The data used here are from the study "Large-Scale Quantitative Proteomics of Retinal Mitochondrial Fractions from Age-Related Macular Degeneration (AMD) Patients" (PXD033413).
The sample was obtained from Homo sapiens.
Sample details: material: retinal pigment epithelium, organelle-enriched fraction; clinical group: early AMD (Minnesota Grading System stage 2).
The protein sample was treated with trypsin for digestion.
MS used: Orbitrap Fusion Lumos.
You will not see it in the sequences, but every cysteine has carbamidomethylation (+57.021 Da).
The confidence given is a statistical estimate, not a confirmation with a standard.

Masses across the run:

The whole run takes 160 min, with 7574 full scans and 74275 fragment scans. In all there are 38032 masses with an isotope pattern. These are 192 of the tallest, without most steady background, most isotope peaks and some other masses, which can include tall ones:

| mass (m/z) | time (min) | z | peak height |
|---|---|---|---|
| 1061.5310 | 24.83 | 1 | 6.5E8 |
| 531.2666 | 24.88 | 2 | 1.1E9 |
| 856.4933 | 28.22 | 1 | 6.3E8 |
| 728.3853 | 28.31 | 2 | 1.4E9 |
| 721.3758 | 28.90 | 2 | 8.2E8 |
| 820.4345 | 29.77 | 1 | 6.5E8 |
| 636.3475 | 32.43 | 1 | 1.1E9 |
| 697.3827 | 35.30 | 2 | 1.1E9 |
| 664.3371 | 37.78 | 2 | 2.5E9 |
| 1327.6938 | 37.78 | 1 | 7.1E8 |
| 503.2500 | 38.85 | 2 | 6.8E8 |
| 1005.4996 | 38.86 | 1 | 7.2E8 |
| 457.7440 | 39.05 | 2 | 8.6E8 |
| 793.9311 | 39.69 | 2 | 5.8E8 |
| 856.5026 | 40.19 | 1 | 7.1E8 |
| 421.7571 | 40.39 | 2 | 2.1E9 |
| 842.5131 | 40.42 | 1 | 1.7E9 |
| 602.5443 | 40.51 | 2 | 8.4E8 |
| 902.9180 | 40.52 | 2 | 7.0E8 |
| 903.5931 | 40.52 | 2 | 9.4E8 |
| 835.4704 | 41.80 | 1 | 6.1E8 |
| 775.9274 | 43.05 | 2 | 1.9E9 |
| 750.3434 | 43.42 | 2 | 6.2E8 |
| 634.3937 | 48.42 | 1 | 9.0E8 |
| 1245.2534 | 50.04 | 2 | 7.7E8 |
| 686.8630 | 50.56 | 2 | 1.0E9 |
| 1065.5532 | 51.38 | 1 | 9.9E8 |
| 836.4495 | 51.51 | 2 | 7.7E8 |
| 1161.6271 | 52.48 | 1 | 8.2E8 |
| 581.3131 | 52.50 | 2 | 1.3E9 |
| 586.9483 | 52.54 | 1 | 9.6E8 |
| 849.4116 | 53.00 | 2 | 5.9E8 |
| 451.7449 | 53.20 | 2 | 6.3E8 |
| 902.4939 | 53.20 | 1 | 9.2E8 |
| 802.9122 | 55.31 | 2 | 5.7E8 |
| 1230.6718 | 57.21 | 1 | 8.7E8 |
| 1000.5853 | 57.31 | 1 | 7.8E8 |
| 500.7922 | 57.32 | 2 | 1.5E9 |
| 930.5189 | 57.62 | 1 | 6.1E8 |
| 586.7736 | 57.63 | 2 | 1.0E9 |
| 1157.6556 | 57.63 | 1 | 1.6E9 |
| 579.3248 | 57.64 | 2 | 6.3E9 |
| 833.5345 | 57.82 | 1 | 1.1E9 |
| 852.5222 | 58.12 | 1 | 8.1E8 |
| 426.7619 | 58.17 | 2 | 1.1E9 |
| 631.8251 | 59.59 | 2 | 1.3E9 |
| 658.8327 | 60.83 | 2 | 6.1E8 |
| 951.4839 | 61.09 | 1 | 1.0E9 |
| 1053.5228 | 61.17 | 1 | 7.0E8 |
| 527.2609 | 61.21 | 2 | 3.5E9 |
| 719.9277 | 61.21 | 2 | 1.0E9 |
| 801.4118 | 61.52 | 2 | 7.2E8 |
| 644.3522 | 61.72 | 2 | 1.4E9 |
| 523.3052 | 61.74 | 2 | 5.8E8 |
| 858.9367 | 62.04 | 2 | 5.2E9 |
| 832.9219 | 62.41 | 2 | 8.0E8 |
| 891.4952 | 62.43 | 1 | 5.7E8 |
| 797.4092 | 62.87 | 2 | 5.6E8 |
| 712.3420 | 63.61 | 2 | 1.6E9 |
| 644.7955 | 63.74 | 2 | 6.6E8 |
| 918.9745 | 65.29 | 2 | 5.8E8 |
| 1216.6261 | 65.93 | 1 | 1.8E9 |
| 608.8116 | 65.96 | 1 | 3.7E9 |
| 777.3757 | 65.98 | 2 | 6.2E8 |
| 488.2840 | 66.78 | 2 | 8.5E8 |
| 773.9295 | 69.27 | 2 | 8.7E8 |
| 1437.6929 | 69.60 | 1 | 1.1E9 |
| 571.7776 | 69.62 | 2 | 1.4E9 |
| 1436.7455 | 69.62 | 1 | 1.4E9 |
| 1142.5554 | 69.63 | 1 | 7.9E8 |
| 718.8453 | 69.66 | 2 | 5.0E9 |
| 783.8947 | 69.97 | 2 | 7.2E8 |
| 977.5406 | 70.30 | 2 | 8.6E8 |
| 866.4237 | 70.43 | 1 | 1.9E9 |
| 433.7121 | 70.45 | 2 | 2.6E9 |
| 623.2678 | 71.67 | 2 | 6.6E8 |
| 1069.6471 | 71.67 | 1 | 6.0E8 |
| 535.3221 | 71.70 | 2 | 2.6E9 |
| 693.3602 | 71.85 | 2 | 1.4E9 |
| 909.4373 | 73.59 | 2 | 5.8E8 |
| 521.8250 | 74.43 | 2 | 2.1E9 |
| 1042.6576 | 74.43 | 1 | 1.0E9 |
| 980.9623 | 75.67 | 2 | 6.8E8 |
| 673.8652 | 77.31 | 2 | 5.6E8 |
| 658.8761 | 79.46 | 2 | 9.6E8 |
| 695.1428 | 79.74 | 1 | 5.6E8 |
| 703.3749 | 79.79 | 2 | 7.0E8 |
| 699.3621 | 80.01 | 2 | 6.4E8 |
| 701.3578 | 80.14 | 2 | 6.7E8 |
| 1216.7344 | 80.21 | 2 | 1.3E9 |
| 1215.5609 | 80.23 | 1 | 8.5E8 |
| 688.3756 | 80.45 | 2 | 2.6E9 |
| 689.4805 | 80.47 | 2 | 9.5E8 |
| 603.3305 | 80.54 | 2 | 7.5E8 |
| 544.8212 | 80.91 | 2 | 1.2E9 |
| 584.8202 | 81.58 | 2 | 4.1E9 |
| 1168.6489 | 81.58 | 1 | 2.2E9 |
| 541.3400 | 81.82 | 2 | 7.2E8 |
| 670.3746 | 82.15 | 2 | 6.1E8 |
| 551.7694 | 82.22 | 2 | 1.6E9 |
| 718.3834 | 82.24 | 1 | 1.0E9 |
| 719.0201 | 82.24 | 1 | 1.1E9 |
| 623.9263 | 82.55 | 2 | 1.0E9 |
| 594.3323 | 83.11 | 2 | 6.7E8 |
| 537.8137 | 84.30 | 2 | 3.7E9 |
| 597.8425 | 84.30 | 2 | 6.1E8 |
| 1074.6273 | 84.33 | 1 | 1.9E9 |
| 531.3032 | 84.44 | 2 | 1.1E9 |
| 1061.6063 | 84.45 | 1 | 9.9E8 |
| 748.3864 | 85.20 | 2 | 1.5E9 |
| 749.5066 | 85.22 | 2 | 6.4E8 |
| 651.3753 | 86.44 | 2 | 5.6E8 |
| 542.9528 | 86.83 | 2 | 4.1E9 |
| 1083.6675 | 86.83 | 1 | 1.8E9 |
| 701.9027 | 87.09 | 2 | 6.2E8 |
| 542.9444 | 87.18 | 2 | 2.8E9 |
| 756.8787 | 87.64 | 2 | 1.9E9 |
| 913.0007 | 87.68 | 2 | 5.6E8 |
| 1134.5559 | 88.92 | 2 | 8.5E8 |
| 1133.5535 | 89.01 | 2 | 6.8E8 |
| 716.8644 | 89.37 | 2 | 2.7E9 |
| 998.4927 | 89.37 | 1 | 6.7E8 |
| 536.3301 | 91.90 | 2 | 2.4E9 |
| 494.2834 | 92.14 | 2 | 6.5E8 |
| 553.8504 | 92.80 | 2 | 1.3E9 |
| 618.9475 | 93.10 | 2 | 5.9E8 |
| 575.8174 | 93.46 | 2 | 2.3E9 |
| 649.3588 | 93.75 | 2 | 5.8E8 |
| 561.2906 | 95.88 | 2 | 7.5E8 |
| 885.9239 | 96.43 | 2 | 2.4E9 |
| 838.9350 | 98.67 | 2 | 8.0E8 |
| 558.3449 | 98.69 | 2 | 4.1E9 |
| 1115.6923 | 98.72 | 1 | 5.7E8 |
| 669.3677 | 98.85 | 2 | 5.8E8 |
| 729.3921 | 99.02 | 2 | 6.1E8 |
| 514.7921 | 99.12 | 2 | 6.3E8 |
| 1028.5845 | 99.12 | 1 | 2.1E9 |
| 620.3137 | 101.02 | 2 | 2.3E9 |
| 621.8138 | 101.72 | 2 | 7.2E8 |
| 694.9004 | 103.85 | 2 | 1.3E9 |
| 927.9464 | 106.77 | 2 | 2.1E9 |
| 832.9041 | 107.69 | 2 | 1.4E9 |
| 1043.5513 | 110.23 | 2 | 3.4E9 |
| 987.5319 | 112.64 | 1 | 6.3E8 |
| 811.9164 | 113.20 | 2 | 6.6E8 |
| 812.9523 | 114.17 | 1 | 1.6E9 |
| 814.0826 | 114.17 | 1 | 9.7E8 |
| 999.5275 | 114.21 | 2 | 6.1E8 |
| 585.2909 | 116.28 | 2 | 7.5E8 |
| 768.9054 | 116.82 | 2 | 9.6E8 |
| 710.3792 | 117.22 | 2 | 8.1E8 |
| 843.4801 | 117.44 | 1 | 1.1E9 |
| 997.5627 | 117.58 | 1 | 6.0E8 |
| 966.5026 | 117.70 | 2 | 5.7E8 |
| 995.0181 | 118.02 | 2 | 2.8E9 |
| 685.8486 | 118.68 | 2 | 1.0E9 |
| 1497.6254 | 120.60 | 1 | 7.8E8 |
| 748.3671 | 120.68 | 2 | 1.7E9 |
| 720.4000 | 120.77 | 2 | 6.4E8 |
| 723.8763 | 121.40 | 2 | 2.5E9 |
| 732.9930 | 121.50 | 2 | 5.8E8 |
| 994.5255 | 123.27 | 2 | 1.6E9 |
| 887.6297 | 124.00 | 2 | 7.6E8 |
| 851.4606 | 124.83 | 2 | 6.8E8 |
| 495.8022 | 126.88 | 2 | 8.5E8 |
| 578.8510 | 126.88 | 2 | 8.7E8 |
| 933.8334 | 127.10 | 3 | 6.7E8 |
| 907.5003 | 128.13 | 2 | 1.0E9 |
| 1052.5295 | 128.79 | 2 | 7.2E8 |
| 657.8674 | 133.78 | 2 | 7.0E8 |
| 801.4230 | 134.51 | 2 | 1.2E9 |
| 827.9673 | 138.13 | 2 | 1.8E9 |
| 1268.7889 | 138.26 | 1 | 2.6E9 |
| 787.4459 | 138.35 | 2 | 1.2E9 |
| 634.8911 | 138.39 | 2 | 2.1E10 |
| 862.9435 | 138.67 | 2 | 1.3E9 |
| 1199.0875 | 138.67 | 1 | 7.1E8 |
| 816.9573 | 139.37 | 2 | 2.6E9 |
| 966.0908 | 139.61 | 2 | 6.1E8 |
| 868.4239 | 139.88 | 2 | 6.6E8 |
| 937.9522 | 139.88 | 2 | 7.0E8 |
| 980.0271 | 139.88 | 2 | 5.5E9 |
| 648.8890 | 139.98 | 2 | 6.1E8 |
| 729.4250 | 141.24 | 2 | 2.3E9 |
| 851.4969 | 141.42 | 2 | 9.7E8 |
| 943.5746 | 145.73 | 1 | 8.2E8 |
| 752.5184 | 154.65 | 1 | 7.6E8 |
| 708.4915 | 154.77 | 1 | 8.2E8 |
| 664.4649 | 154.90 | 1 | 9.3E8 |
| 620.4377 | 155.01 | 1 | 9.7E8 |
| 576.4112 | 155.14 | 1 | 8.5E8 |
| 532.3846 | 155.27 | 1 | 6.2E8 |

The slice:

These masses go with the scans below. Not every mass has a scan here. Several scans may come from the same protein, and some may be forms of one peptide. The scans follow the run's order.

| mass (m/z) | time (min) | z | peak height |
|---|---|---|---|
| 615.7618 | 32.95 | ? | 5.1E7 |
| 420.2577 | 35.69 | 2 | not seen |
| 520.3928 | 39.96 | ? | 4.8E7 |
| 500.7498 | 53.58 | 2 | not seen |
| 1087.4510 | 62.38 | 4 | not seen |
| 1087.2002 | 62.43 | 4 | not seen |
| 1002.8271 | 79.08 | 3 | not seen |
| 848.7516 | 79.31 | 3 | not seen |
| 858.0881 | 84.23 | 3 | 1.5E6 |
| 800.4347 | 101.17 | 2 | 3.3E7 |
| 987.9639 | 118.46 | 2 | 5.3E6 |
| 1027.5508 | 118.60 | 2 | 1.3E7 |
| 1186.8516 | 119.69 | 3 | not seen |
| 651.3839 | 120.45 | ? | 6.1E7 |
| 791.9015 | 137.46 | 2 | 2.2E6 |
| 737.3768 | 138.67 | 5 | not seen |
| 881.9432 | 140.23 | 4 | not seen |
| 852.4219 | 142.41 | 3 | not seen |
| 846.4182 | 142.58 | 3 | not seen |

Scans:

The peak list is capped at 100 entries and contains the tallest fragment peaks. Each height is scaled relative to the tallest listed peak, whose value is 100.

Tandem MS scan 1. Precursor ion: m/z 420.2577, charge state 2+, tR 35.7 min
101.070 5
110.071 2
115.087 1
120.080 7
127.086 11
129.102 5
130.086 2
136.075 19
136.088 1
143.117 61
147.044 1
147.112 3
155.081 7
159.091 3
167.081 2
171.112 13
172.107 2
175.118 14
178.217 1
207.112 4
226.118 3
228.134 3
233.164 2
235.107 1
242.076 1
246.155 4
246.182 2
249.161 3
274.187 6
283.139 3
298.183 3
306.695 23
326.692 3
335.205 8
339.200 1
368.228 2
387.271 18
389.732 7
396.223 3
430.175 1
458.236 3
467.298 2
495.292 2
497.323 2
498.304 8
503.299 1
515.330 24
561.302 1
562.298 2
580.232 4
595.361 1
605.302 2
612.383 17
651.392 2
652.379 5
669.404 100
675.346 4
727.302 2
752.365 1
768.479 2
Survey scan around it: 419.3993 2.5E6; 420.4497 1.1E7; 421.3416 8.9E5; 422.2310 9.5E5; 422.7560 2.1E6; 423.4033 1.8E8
Explained peaks: {"175.118": "y1+ +R", "274.187": "y2+ +V", "387.271": "y3+ +L", "515.330": "y4+ +Q", "612.383": "y5+ +P", "306.695": "y5++", "669.404": "y6+ +G", "335.205": "y6++", "768.479": "y7+ +V", "171.112": "b2+ +AV", "228.134": "b3+ +G", "497.323": "y4-H2O+", "498.304": "y4-NH3+", "595.361": "y5-NH3+", "298.183": "y5-NH3++", "652.379": "y6-NH3+", "326.692": "y6-NH3++", "143.117": "a2+", "127.086": "int. GP-CO", "155.081": "int. GP", "226.118": "int. PQ", "283.139": "int. GPQ", "339.200": "int. PQL", "396.223": "int. GPQL", "101.070": "immonium Q"}
Candidate: AVGPQLVR
Est. probability: 99%
Source protein: Retinol-binding protein 3 (RBP3, P10745)

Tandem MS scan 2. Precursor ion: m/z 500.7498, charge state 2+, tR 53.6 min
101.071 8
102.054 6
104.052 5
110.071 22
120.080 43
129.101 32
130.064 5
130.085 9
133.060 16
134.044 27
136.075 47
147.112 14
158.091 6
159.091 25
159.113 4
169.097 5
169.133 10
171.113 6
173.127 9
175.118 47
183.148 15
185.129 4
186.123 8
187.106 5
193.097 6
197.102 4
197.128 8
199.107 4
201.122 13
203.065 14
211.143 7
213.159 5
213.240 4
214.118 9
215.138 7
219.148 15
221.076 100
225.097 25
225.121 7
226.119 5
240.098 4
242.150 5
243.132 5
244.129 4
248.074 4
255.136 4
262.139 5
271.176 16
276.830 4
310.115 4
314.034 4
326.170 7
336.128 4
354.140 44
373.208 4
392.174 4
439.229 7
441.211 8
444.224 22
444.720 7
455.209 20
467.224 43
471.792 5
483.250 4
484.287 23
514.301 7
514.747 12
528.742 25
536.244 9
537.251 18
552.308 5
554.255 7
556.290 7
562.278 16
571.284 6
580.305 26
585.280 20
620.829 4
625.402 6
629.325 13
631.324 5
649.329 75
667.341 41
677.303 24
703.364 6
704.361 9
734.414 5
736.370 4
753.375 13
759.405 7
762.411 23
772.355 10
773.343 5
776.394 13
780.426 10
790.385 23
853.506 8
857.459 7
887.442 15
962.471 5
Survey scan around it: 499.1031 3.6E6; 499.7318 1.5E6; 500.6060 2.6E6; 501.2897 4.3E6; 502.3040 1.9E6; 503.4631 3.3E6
Explained peaks: {"134.044": "y1+ +D", "221.076": "y2+ +S", "776.394": "y7+", "225.097": "b2+ +SH", "354.140": "b3+ +E", "467.224": "b4+ +I", "580.305": "b5+ +L", "667.341": "b6+ +S", "780.426": "b7+ +I", "203.065": "y2-H2O+", "336.128": "b3-H2O+", "649.329": "b6-H2O+", "762.411": "b7-H2O+", "197.102": "a2+", "439.229": "a4+", "552.308": "a5+", "102.054": "immonium E", "110.071": "immonium H"}
Candidate: SHEILSISD
Est. probability: 99%
Source protein: Retinol-binding protein 3 (RBP3, P10745)

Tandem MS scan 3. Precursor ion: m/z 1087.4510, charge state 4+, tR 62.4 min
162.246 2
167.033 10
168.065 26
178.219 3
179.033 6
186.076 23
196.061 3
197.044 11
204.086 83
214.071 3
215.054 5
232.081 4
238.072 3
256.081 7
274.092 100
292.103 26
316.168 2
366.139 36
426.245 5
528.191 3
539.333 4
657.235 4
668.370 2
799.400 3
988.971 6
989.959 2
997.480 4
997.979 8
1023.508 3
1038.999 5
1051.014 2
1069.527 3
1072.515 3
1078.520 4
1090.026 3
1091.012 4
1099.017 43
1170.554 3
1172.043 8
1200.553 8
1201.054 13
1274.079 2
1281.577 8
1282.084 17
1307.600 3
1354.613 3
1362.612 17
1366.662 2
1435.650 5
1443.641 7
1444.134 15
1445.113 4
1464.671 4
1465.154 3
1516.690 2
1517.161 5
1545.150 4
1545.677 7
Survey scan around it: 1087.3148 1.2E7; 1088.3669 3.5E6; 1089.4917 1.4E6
Explained peaks: {"426.245": "y4+", "539.333": "y5+ +L", "668.370": "y6+ +E", "799.400": "y7+ +M", "1023.508": "y9+ +SH", "1170.554": "y10+ +F", "168.065": "HexNAc-2H2O oxonium", "186.076": "HexNAc-H2O oxonium", "204.086": "HexNAc oxonium", "274.092": "NeuAc-H2O oxonium", "292.103": "NeuAc oxonium", "366.139": "HexHexNAc oxonium", "528.191": "Hex2HexNAc oxonium", "657.235": "HexHexNAcNeuAc oxonium", "997.480": "Y0++", "1099.017": "Y1++", "1172.043": "Y1+Fuc++", "1200.553": "Y2++", "1281.577": "Y3++", "1362.612": "Y4++", "1443.641": "Y5++", "997.979": "Y0++ M+1", "1201.054": "Y2++ M+1", "1282.084": "Y3++ M+1", "1444.134": "Y5++ M+1"}
Candidate: TN(+2350.83)ITQEHFSHMELPGPR with an M+2 precursor
Est. probability: 90%
Source protein: Retinol-binding protein 3 (RBP3, P10745)

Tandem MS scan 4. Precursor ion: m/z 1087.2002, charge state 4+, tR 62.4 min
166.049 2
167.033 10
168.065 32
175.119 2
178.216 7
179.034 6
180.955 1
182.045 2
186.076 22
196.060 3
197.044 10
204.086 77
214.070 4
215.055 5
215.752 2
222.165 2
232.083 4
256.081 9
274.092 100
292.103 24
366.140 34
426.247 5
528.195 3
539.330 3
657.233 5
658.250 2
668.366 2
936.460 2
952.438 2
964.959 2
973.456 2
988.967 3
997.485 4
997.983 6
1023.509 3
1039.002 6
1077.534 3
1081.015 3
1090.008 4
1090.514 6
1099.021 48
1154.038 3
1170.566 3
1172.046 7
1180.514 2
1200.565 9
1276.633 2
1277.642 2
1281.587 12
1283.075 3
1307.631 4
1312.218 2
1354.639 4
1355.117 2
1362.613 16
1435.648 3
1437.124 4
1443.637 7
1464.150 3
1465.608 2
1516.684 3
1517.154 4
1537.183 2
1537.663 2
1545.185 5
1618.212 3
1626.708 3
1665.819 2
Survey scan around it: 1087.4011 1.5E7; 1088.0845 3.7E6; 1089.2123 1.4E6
Explained peaks: {"175.119": "y1+ +R", "426.247": "y4+ +PGP", "539.330": "y5+ +L", "668.366": "y6+ +E", "936.460": "y8+ +HM", "1023.509": "y9+ +S", "1170.566": "y10+ +F", "1307.631": "y11+ +H", "168.065": "HexNAc-2H2O oxonium", "186.076": "HexNAc-H2O oxonium", "204.086": "HexNAc oxonium", "274.092": "NeuAc-H2O oxonium", "292.103": "NeuAc oxonium", "366.140": "HexHexNAc oxonium", "528.195": "Hex2HexNAc oxonium", "657.233": "HexHexNAcNeuAc oxonium", "997.485": "Y0++", "1099.021": "Y1++", "1172.046": "Y1+Fuc++", "1200.565": "Y2++", "1281.587": "Y3++", "1362.613": "Y4++", "1443.637": "Y5++", "997.983": "Y0++ M+1"}
Candidate: TN(+2350.83)ITQEHFSHMELPGPR with an M+1 precursor
Est. probability: 90%
Source protein: Retinol-binding protein 3 (RBP3, P10745)

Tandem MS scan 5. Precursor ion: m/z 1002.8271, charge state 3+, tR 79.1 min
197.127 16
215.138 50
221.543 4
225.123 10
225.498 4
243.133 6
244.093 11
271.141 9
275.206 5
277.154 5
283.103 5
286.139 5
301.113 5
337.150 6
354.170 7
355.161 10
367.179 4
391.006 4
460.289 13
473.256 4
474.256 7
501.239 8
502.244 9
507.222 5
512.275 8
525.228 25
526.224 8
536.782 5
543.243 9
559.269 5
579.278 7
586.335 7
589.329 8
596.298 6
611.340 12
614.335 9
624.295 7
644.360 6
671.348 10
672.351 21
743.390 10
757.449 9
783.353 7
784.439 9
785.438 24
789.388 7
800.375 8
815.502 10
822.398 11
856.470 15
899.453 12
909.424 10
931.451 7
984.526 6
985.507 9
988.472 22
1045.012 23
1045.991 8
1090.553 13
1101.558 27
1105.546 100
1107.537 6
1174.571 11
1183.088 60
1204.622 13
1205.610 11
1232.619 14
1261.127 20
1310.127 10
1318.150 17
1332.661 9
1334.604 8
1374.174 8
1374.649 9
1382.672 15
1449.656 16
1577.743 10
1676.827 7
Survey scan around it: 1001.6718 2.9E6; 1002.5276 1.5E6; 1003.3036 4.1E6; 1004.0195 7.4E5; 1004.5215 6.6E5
Explained peaks: {"275.206": "y2+ +KK", "460.289": "y4+ +GQ", "589.329": "y5+ +E", "815.502": "y7+ +LL", "1090.553": "y9+ +CD", "1449.656": "y12+ +DED", "1577.743": "y13+ +K", "1676.827": "y14+ +V", "931.451": "y16++ +GQ", "988.472": "y17++ +N", "1045.012": "y18++ +I", "1101.558": "y19++ +L", "1183.088": "y20++ +Y", "1232.619": "y21++ +V", "1261.127": "y22++ +G", "1318.150": "y23++ +N", "1382.672": "y24++ +E", "243.133": "b2+ +EI", "543.243": "b5+ +ENG", "536.782": "y9-H2O++", "1174.571": "y20-NH3++", "1374.174": "y24-NH3++", "225.123": "b2-H2O+", "354.170": "b3-H2O+", "525.228": "b5-H2O+", "624.295": "b6-H2O+", "215.138": "a2+", "244.093": "int. EN", "271.141": "int. NGV", "277.154": "int. YL", "283.103": "int. ENG-H2O", "301.113": "int. ENG"}
Candidate: EIENGVYLINGQVKDEDCDLLEGQKK
Est. probability: 99%
Source protein: Protein odr-4 homolog (ODR4, Q5SWX8)

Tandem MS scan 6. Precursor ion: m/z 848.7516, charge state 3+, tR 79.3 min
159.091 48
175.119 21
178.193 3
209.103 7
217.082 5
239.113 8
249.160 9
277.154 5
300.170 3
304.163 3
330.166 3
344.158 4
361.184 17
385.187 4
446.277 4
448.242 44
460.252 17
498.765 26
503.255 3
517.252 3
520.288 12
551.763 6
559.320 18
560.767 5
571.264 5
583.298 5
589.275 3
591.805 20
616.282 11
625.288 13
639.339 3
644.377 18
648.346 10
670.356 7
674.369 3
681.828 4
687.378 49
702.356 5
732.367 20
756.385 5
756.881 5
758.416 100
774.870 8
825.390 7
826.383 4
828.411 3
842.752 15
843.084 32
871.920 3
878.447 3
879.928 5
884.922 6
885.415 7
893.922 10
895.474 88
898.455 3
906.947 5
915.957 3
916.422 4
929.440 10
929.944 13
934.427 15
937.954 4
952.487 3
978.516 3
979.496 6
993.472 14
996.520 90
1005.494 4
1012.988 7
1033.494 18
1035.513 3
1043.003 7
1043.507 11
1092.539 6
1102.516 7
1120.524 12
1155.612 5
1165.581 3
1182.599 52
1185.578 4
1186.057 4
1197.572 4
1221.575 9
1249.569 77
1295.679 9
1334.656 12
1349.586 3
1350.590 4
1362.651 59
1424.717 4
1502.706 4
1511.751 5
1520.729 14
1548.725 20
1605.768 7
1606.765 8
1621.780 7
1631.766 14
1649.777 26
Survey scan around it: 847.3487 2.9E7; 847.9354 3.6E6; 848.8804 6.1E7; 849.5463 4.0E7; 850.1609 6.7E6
Explained peaks: {"175.119": "y1+ +R", "304.163": "y2+ +E", "361.184": "y3+ +G", "460.252": "y4+ +V", "559.320": "y5+ +V", "687.378": "y6+ +Q", "758.416": "y7+ +A", "895.474": "y8+ +H", "448.242": "y8++", "996.520": "y9+ +T", "498.765": "y9++", "1182.599": "y10+ +W", "591.805": "y10++", "1295.679": "y11+ +L", "648.346": "y11++", "1424.717": "y12+ +E", "1511.751": "y13+ +S", "756.385": "y13++", "906.947": "y16++ +DSV", "1012.988": "y18++ +PD", "277.154": "b2+ +IY", "520.288": "b4+ +SR", "732.367": "b6+ +PD", "934.427": "b8+ +DS", "1033.494": "b9+ +V", "517.252": "b9++", "1120.524": "b10+ +S", "560.767": "b10++", "1249.569": "b11+ +E", "625.288": "b11++", "1362.651": "b12+ +L", "681.828": "b12++", "1548.725": "b13+ +W", "774.870": "b13++", "1649.777": "b14+ +T", "825.390": "b14++", "893.922": "b15++ +H", "929.440": "b16++ +A", "993.472": "b17++ +Q", "1043.003": "b18++ +V", "1092.539": "b19++ +V", "1185.578": "b21++ +GE", "344.158": "y3-NH3+", "670.356": "y6-NH3+", "878.447": "y8-NH3+", "978.516": "y9-H2O+", "979.496": "y9-NH3+", "1165.581": "y10-NH3+", "639.339": "y11-H2O++", "300.170": "b5-H2O++", "916.422": "b8-H2O+", "1102.516": "b10-H2O+", "551.763": "b10-H2O++", "616.282": "b11-H2O++", "1631.766": "b14-H2O+", "884.922": "b15-H2O++", "885.415": "b15-NH3++", "249.160": "a2+", "1005.494": "a9+", "1221.575": "a11+", "1334.656": "a12+", "1520.729": "a13+", "1621.780": "a14+", "842.752": "parent-H2O+++", "843.084": "parent-NH3+++", "209.103": "int. HA", "217.082": "int. SE", "239.113": "int. TH", "330.166": "int. SEL", "159.091": "immonium W", "756.881": "y13++ M+1", "929.944": "b16++ M+1", "1043.507": "b18++ M+1"}
Candidate: IYSRPDDSVSELWTHAQVVGER
Est. probability: 99%
Source protein: Retinol-binding protein 3 (RBP3, P10745)

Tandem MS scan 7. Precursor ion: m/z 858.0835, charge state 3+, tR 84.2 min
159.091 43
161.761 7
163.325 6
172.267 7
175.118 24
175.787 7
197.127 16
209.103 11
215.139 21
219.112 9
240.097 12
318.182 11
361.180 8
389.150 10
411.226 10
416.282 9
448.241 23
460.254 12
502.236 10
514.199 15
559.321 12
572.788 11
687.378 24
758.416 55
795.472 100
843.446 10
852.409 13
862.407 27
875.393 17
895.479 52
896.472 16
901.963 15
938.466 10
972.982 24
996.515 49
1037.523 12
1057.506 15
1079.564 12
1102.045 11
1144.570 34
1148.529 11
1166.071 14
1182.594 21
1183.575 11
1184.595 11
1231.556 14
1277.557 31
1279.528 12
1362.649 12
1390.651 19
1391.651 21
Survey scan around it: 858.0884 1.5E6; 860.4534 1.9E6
Against scan 6, the neutral mass is about 28.00 Da heavier. Recurring here: scan 6's y4+, y5+, y6+, y7+, y8+, y8++, y9+ and y10+. Moved by the same mass: that scan's b10+ to 1148.529, b11+ to 1277.557, b12+ to 1390.651.
Explained peaks: {"175.118": "y1+ +R", "361.180": "y3+ +GE", "460.254": "y4+ +V", "559.321": "y5+ +V", "687.378": "y6+ +Q", "758.416": "y7+ +A", "895.479": "y8+ +H", "448.241": "y8++", "996.515": "y9+ +T", "1182.594": "y10+ +W", "875.393": "b7+", "1148.529": "b10+ +SVS", "1277.557": "b11+ +E", "1390.651": "b12+ +L", "1362.649": "a12+", "852.409": "parent-NH3+++", "209.103": "int. HA", "159.091": "immonium W", "1391.651": "b12+ M+1"}
Candidate: IYS(+27.99)RPDDSVSELWTHAQVVGER
Est. probability: 50%
Next best: (+27.99)-IYSRPDDSVSELWTHAQVVGER 30%
Source protein: Retinol-binding protein 3 (RBP3, P10745), if the peptide is right

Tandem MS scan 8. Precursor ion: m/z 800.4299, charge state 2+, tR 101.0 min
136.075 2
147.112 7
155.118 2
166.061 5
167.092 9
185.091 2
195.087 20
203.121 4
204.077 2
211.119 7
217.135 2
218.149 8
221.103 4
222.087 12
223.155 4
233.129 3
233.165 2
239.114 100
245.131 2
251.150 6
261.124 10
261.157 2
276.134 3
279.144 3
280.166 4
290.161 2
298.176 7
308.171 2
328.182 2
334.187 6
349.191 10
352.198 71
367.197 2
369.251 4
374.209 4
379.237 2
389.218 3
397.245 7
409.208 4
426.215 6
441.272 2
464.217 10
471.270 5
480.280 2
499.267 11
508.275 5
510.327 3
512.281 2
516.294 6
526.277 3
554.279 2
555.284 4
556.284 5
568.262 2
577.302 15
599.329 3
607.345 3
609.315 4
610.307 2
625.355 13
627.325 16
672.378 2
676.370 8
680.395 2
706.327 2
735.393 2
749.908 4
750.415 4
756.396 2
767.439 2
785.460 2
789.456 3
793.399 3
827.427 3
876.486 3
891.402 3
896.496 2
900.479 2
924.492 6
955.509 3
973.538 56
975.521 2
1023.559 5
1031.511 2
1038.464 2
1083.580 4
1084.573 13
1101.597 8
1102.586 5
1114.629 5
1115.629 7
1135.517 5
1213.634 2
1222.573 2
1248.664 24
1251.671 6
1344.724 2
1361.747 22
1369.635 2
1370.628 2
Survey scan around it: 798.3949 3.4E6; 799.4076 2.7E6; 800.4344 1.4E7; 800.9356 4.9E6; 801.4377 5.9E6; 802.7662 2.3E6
Explained peaks: {"147.112": "y1+ +K", "218.149": "y2+ +A", "349.191": "y3+ +M", "464.217": "y4+ +D", "577.302": "y5+ +L", "676.370": "y6+ +V", "789.456": "y7+ +L", "876.486": "y8+ +S", "973.538": "y9+ +P", "1101.597": "y10+ +Q", "1248.664": "y11+ +F", "1361.747": "y12+ +L", "749.908": "y13++ +H", "239.114": "b2+ +TH", "352.198": "b3+ +L", "499.267": "b4+ +F", "627.325": "b5+ +Q", "924.492": "b8+ +PSL", "1023.559": "b9+ +V", "512.281": "b9++", "1251.671": "b11+ +LD", "1083.580": "y10-H2O+", "1084.573": "y10-NH3+", "1344.724": "y12-NH3+", "672.378": "y12-H2O++", "221.103": "b2-H2O+", "334.187": "b3-H2O+", "609.315": "b5-H2O+", "793.399": "b7-H2O+", "211.119": "a2+", "471.270": "a4+", "599.329": "a5+", "896.496": "a8+", "185.091": "int. PS", "223.155": "int. HL-CO", "251.150": "int. HL", "276.134": "int. FQ", "280.166": "int. PSL-H2O", "298.176": "int. PSL", "389.218": "int. LFQ", "397.245": "int. PSLV", "441.272": "int. LVLD", "510.327": "int. PSLVL", "526.277": "int. HLFQ", "625.355": "int. PSLVLD", "750.415": "y13++ M+1"}
Candidate: THLFQPSLVLDMAK
Est. probability: 99%
Source protein: Retinol-binding protein 3 (RBP3, P10745)

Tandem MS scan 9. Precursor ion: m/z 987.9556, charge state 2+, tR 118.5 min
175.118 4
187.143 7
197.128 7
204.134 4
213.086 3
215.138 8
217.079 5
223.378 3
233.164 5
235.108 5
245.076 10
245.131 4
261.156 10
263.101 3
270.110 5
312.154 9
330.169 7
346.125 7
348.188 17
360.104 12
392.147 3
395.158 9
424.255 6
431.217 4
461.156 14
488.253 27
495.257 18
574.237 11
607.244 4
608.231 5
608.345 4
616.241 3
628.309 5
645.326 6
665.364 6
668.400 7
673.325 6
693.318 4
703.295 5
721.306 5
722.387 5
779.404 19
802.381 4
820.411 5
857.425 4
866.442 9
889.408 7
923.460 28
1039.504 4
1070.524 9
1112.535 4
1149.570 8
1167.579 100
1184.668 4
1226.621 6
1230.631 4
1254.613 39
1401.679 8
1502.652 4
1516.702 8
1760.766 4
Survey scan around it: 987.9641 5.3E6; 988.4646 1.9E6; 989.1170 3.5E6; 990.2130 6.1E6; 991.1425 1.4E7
Explained peaks: {"204.134": "y2+ +GK", "261.156": "y3+ +G", "348.188": "y4+ +S", "495.257": "y5+ +F", "608.345": "y6+ +L", "665.364": "y7+ +G", "722.387": "y8+ +G", "779.404": "y9+ +G", "866.442": "y10+ +S", "923.460": "y11+ +G", "1070.524": "y12+ +F", "1167.579": "y13+ +P", "1254.613": "y14+ +S", "1401.679": "y15+ +F", "1516.702": "y16+ +D", "1760.766": "y18+ +DE", "215.138": "b2+ +LT", "330.169": "b3+ +D", "574.237": "b5+ +ED", "721.306": "b6+ +F", "1149.570": "y13-H2O+", "197.128": "b2-H2O+", "312.154": "b3-H2O+", "703.295": "b6-H2O+", "187.143": "a2+", "235.108": "int. FS", "245.076": "int. DE", "263.101": "int. DF", "346.125": "int. TDE", "360.104": "int. DED", "392.147": "int. EDF"}
Candidate: LTDEDFSPFGSGGGLFSGGK
Est. probability: 99%
Source protein: WASH complex subunit 2A (WASHC2A, Q641Q2) (or a close relative)

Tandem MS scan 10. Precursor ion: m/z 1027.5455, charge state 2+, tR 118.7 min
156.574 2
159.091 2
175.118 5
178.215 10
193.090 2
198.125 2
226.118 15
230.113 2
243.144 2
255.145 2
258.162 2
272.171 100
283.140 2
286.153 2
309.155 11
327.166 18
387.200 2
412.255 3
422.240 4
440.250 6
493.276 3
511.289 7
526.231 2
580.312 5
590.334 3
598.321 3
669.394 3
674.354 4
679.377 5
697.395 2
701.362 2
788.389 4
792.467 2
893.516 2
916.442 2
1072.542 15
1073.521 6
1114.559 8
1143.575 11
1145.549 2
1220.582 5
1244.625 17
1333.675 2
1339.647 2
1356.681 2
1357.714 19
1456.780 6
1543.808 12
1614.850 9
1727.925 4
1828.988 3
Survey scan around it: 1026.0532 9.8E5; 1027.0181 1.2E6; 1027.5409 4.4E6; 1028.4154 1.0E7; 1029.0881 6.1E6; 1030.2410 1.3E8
Explained peaks: {"175.118": "y1+ +R", "272.171": "y2+ +P", "387.200": "y3+ +D", "701.362": "y6+ +SLN", "788.389": "y7+ +S", "916.442": "y8+ +Q", "1072.542": "y10+ +GV", "1143.575": "y11+ +A", "1244.625": "y12+ +T", "1357.714": "y13+ +L", "1456.780": "y14+ +V", "1543.808": "y15+ +S", "1614.850": "y16+ +A", "1727.925": "y17+ +L", "1828.988": "y18+ +T", "226.118": "b2+ +PQ", "327.166": "b3+ +T", "440.250": "b4+ +L", "511.289": "b5+ +A", "598.321": "b6+ +S", "697.395": "b7+ +V", "255.145": "y2-NH3+", "309.155": "b3-H2O+", "422.240": "b4-H2O+", "493.276": "b5-H2O+", "580.312": "b6-H2O+", "679.377": "b7-H2O+", "792.467": "b8-H2O+", "893.516": "b9-H2O+", "198.125": "a2+", "412.255": "a4+", "669.394": "a7+", "230.113": "int. QT"}
Candidate: PQTLASVLTAGVQSSLNDPR
Est. probability: 99%
Source protein: Retinol-binding protein 3 (RBP3, P10745)

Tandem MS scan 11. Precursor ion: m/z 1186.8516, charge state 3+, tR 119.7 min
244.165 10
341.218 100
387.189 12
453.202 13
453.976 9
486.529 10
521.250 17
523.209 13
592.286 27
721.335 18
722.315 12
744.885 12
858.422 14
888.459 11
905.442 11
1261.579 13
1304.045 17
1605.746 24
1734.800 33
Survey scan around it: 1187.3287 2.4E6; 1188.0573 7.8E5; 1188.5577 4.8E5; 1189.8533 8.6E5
Explained peaks: {"521.250": "y4+", "592.286": "y5+ +A", "721.335": "y6+ +E", "905.442": "y8+ +AL", "387.189": "b4+"}
Candidate: VTDALPEPEPPGAMAASEDEEEEEEALEAMQSR with an M+1 precursor
Est. probability: 60%
Source protein: Charged multivesicular body protein 3 (CHMP3, Q9Y3E7), if the peptide is right

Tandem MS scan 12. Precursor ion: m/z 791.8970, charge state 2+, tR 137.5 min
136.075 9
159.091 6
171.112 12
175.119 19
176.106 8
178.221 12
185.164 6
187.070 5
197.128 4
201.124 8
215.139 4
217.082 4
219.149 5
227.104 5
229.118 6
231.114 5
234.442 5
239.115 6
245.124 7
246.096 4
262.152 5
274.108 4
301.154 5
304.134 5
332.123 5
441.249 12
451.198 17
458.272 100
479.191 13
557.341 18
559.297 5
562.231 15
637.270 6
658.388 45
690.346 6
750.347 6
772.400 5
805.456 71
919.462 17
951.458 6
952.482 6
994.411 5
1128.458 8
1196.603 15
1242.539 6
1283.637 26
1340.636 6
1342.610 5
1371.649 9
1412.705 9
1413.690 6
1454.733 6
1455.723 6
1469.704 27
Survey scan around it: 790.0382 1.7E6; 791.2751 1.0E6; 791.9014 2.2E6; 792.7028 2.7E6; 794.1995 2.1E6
Explained peaks: {"175.119": "y1+ +R", "262.152": "y2+ +S", "458.272": "y4+ +PV", "557.341": "y5+ +V", "658.388": "y6+ +T", "805.456": "y7+ +F", "1196.603": "y10+ +D(-18.01)FF", "1283.637": "y11+ +S", "1469.704": "y13+ +GE", "171.112": "b2+ +IG", "245.124": "y2-NH3+", "441.249": "y4-NH3+", "187.070": "int. GE", "197.128": "int. VP", "201.124": "int. TV", "217.082": "int. ES", "332.123": "int. SD(-18.01)F", "479.191": "int. SD(-18.01)FF"}
Candidate: IGESD(-18.01)FFFTVPVSR
Est. probability: 85%
Source protein: Retinol-binding protein 3 (RBP3, P10745)

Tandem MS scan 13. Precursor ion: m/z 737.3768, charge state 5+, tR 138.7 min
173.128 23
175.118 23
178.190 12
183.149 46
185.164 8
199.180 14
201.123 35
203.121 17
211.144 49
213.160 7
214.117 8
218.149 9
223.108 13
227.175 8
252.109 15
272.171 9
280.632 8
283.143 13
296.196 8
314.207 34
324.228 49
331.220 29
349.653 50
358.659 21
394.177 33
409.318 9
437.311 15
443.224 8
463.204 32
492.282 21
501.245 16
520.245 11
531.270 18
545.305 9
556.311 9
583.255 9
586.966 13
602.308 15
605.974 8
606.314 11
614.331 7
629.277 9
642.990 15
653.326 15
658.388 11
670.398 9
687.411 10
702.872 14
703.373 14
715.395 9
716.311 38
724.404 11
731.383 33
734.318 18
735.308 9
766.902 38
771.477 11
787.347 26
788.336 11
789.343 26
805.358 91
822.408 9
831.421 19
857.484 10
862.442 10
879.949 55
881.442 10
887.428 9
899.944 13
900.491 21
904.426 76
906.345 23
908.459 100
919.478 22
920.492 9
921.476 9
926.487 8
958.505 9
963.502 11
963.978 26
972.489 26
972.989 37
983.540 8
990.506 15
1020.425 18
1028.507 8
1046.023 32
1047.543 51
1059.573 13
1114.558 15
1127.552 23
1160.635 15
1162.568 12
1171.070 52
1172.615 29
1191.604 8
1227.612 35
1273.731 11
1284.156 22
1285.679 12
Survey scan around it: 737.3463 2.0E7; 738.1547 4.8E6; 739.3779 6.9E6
Explained peaks: {"175.118": "y1+ +R", "331.220": "y2+ +R", "702.872": "y11++", "731.383": "y12++ +G", "766.902": "y13++ +A", "831.421": "y14++ +E", "879.949": "y15++ +P", "586.966": "y15+++", "908.459": "y16++ +G", "605.974": "y16+++", "972.489": "y17++ +Q", "1046.023": "y18++ +F", "1127.552": "y19++ +Y", "1171.070": "y20++ +S", "1227.612": "y21++ +L", "1284.156": "y22++ +L", "926.487": "y24+++ +PL", "252.109": "b2+ +HN", "463.204": "b5+ +PGG", "280.632": "b6++ +P", "734.318": "b8+ +SS", "805.358": "b9+ +A", "904.426": "b10+ +V", "501.245": "b11++ +P", "1114.558": "b12+ +L", "614.331": "b13++ +L", "899.944": "y16-NH3++", "963.978": "y17-NH3++", "629.277": "b7-H2O+", "716.311": "b8-H2O+", "358.659": "b8-H2O++", "787.347": "b9-H2O+", "788.336": "b9-NH3+", "394.177": "b9-H2O++", "173.128": "int. LS-CO", "183.149": "int. PL-CO", "199.180": "int. LL-CO", "201.123": "int. LS", "211.144": "int. PL", "227.175": "int. LL", "296.196": "int. LLS-H2O", "314.207": "int. LLS", "324.228": "int. PLL", "437.311": "int. PLLL", "687.411": "int. PLLLSY", "606.314": "y16+++ M+1", "703.373": "y11++ M+1", "789.343": "b9-NH3+ M+1", "972.989": "y17++ M+1"}
Candidate: HNPGGPSSAVPLLLSYFQGPEAGPVHLFTTYDRR with an M+2 precursor
Est. probability: 99%
Source protein: Retinol-binding protein 3 (RBP3, P10745)

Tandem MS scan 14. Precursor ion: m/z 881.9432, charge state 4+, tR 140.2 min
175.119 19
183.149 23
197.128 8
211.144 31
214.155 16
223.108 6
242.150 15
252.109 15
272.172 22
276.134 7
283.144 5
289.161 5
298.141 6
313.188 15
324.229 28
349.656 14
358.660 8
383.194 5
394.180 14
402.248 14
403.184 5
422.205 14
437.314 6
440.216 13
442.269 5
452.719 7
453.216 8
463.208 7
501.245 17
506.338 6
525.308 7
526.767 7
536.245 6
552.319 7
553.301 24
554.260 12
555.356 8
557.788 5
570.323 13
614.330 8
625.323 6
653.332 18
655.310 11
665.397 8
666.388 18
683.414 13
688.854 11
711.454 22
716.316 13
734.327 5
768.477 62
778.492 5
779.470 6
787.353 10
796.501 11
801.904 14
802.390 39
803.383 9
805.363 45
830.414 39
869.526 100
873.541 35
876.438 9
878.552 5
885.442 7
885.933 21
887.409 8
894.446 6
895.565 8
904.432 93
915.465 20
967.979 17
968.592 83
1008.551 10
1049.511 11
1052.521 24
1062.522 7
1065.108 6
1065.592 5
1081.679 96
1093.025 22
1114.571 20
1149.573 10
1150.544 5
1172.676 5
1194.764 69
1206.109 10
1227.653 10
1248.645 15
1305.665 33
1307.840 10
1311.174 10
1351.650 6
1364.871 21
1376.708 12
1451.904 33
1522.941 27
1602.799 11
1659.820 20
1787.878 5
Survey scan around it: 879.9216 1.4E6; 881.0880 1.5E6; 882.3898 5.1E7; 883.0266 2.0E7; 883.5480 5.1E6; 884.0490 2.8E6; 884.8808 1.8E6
Explained peaks: {"175.119": "y1+ +R", "453.216": "y3+ +YD", "554.260": "y4+ +T", "655.310": "y5+ +T", "915.465": "y7+ +LF", "1052.521": "y8+ +H", "526.767": "y8++", "1248.645": "y10+ +PV", "1305.665": "y11+ +G", "653.332": "y11++", "1376.708": "y12+ +A", "688.854": "y12++", "1602.799": "y14+ +PE", "801.904": "y14++", "1659.820": "y15+ +G", "830.414": "y15++", "1787.878": "y16+ +Q", "894.446": "y16++", "967.979": "y17++ +F", "1049.511": "y18++ +Y", "1093.025": "y19++ +S", "1149.573": "y20++ +L", "1206.109": "y21++ +L", "1311.174": "y23++ +PL", "252.109": "b2+ +HN", "463.208": "b5+ +PGG", "734.327": "b8+ +PSS", "805.363": "b9+ +A", "403.184": "b9++", "904.432": "b10+ +V", "452.719": "b10++", "501.245": "b11++ +P", "1114.571": "b12+ +L", "557.788": "b12++", "1227.653": "b13+ +L", "614.330": "b13++", "536.245": "y4-H2O+", "885.442": "y16-H2O++", "885.933": "y16-NH3++", "716.316": "b8-H2O+", "358.660": "b8-H2O++", "787.353": "b9-H2O+", "394.180": "b9-H2O++", "887.409": "b10-NH3+", "876.438": "a10+", "298.141": "int. PEA", "324.229": "int. PLL", "437.314": "int. PLLL"}
Candidate: HNPGGPSSAVPLLLSYFQGPEAGPVHLFTTYDR
Est. probability: 99%
Source protein: Retinol-binding protein 3 (RBP3, P10745)

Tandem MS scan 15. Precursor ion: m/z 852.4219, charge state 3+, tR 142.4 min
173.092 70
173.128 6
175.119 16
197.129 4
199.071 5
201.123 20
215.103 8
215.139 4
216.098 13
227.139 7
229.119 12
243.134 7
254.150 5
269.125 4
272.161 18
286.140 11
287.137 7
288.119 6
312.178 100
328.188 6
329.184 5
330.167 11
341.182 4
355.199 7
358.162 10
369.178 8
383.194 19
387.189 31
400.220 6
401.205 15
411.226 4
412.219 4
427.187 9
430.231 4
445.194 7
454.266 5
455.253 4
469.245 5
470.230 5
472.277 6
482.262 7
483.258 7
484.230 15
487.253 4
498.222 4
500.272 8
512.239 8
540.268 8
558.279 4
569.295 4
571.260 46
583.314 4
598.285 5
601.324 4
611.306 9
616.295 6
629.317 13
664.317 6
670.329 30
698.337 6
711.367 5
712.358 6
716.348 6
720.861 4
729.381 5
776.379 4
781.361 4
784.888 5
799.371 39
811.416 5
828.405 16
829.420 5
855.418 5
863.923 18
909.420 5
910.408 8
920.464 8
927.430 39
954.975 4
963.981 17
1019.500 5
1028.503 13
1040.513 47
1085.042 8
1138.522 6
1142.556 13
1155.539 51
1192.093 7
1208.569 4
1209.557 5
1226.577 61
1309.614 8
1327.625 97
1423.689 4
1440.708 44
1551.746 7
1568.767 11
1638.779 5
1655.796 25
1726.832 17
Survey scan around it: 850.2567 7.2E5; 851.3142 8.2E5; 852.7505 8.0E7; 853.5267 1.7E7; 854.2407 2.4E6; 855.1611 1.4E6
Explained peaks: {"175.119": "y1+ +R", "312.178": "y2+ +H", "484.230": "y4+ +GD", "571.260": "y5+ +S", "670.329": "y6+ +V", "799.371": "y7+ +E", "927.430": "y8+ +Q", "1040.513": "y9+ +L", "1155.539": "y10+ +D", "1226.577": "y11+ +A", "1327.625": "y12+ +T", "664.317": "y12++", "1440.708": "y13+ +L", "720.861": "y13++", "1568.767": "y14+ +Q", "784.888": "y14++", "1655.796": "y15+ +S", "828.405": "y15++", "1726.832": "y16+ +A", "863.923": "y16++", "920.464": "y17++ +L", "963.981": "y18++ +S", "1028.503": "y19++ +E", "1085.042": "y20++ +L", "1142.556": "y21++ +D", "1192.093": "y22++ +V", "173.092": "b2+ +TA", "272.161": "b3+ +V", "387.189": "b4+ +D", "500.272": "b5+ +L", "629.317": "b6+ +E", "716.348": "b7+ +S", "781.361": "y7-H2O+", "909.420": "y8-H2O+", "910.408": "y8-NH3+", "1138.522": "y10-NH3+", "1208.569": "y11-H2O+", "1209.557": "y11-NH3+", "1309.614": "y12-H2O+", "1423.689": "y13-NH3+", "1551.746": "y14-NH3+", "776.379": "y14-NH3++", "1638.779": "y15-NH3+", "954.975": "y18-H2O++", "1019.500": "y19-H2O++", "254.150": "b3-H2O+", "369.178": "b4-H2O+", "482.262": "b5-H2O+", "611.306": "b6-H2O+", "698.337": "b7-H2O+", "811.416": "b8-H2O+", "472.277": "a5+", "601.324": "a6+", "173.128": "int. SL-CO", "197.129": "int. LT-H2O", "201.123": "int. SL", "215.103": "int. VD", "215.139": "int. LT", "216.098": "int. SQ", "229.119": "int. DL", "243.134": "int. LE", "269.125": "int. ASQ-H2O", "286.140": "int. AVD", "287.137": "int. ASQ", "288.119": "int. TAD", "328.188": "int. VDL", "329.184": "int. SQL", "330.167": "int. LES", "358.162": "int. DLE", "400.220": "int. LASQ", "401.205": "int. ESLA", "430.231": "int. SQLT", "445.194": "int. DLES"}
Candidate: TAVDLESLASQLTADLQEVSGDHR
Est. probability: 99%
Source protein: Retinol-binding protein 3 (RBP3, P10745)

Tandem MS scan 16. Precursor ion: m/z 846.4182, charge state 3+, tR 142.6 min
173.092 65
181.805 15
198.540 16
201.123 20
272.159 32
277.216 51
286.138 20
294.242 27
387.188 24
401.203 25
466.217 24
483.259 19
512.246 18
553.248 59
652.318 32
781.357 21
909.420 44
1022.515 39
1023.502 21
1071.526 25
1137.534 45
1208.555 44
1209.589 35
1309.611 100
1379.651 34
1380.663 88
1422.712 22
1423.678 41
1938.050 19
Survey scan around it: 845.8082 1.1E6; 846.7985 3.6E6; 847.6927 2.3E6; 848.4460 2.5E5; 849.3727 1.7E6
Compared with scan 15, the neutral mass is about 18.01 Da lighter. The peaks in common include scan 15's b2+, b3+ and b4+. Shifted by that mass: that scan's y4+ to 466.217, y5+ to 553.248, y6+ to 652.318, y7+ to 781.357, y8+ to 909.420.
Explained peaks: {"466.217": "y4+", "553.248": "y5+ +S", "652.318": "y6+ +V", "781.357": "y7+ +E", "909.420": "y8+ +Q", "1022.515": "y9+ +L", "1137.534": "y10+ +D", "1208.555": "y11+ +A", "1309.611": "y12+ +T", "1422.712": "y13+ +L", "173.092": "b2+ +TA", "272.159": "b3+ +V", "387.188": "b4+ +D", "1209.589": "y23-H2O++", "201.123": "int. SL", "286.138": "int. AVD", "401.203": "int. ESLA"}
Candidate: TAVDLESLASQLTADLQEVSGD(-18.01)HR
Est. probability: 80%
Source protein: Retinol-binding protein 3 (RBP3, P10745), if the peptide is right

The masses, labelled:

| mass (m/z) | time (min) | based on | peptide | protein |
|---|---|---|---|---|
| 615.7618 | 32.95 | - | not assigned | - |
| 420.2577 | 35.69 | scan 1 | AVGPQLVR | RBP3 |
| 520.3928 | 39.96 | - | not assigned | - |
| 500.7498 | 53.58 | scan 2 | SHEILSISD | RBP3 |
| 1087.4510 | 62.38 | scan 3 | TN(+2350.83)ITQEHFSHMELPGPR with an M+2 precursor | RBP3 |
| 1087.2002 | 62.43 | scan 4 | TN(+2350.83)ITQEHFSHMELPGPR with an M+1 precursor | RBP3 |
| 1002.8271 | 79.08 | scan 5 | EIENGVYLINGQVKDEDCDLLEGQKK | ODR4 |
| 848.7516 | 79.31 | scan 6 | IYSRPDDSVSELWTHAQVVGER | RBP3 |
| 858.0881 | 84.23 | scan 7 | IYS(+27.99)RPDDSVSELWTHAQVVGER (uncertain) | RBP3, if the peptide is right |
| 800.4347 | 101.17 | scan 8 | THLFQPSLVLDMAK | RBP3 |
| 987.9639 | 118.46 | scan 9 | LTDEDFSPFGSGGGLFSGGK | WASHC2A (or a close relative) |
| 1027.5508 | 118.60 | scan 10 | PQTLASVLTAGVQSSLNDPR | RBP3 |
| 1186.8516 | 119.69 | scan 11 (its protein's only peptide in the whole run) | VTDALPEPEPPGAMAASEDEEEEEEALEAMQSR with an M+1 precursor (uncertain) | CHMP3, if the peptide is right (rests on one peptide) |
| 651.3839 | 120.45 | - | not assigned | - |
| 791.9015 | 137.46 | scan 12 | IGESD(-18.01)FFFTVPVSR | RBP3 |
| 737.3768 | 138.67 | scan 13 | HNPGGPSSAVPLLLSYFQGPEAGPVHLFTTYDRR with an M+2 precursor | RBP3 |
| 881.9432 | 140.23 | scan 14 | HNPGGPSSAVPLLLSYFQGPEAGPVHLFTTYDR | RBP3 |
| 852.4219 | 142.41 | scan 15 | TAVDLESLASQLTADLQEVSGDHR | RBP3 |
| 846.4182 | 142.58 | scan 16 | TAVDLESLASQLTADLQEVSGD(-18.01)HR (uncertain) | RBP3, if the peptide is right |

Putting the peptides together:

- Scans 1, 2, 3, 4, 6, 8, 10, 12, 13, 14 and 15: 10 peptides of Retinol-binding protein 3 (RBP3, P10745). These scans cover residues 20-33, 58-86, 271-284, 480-530, 675-698, 759-766 and 1111-1132 of its 1247 residues. Scans 7 and 16 may belong here too.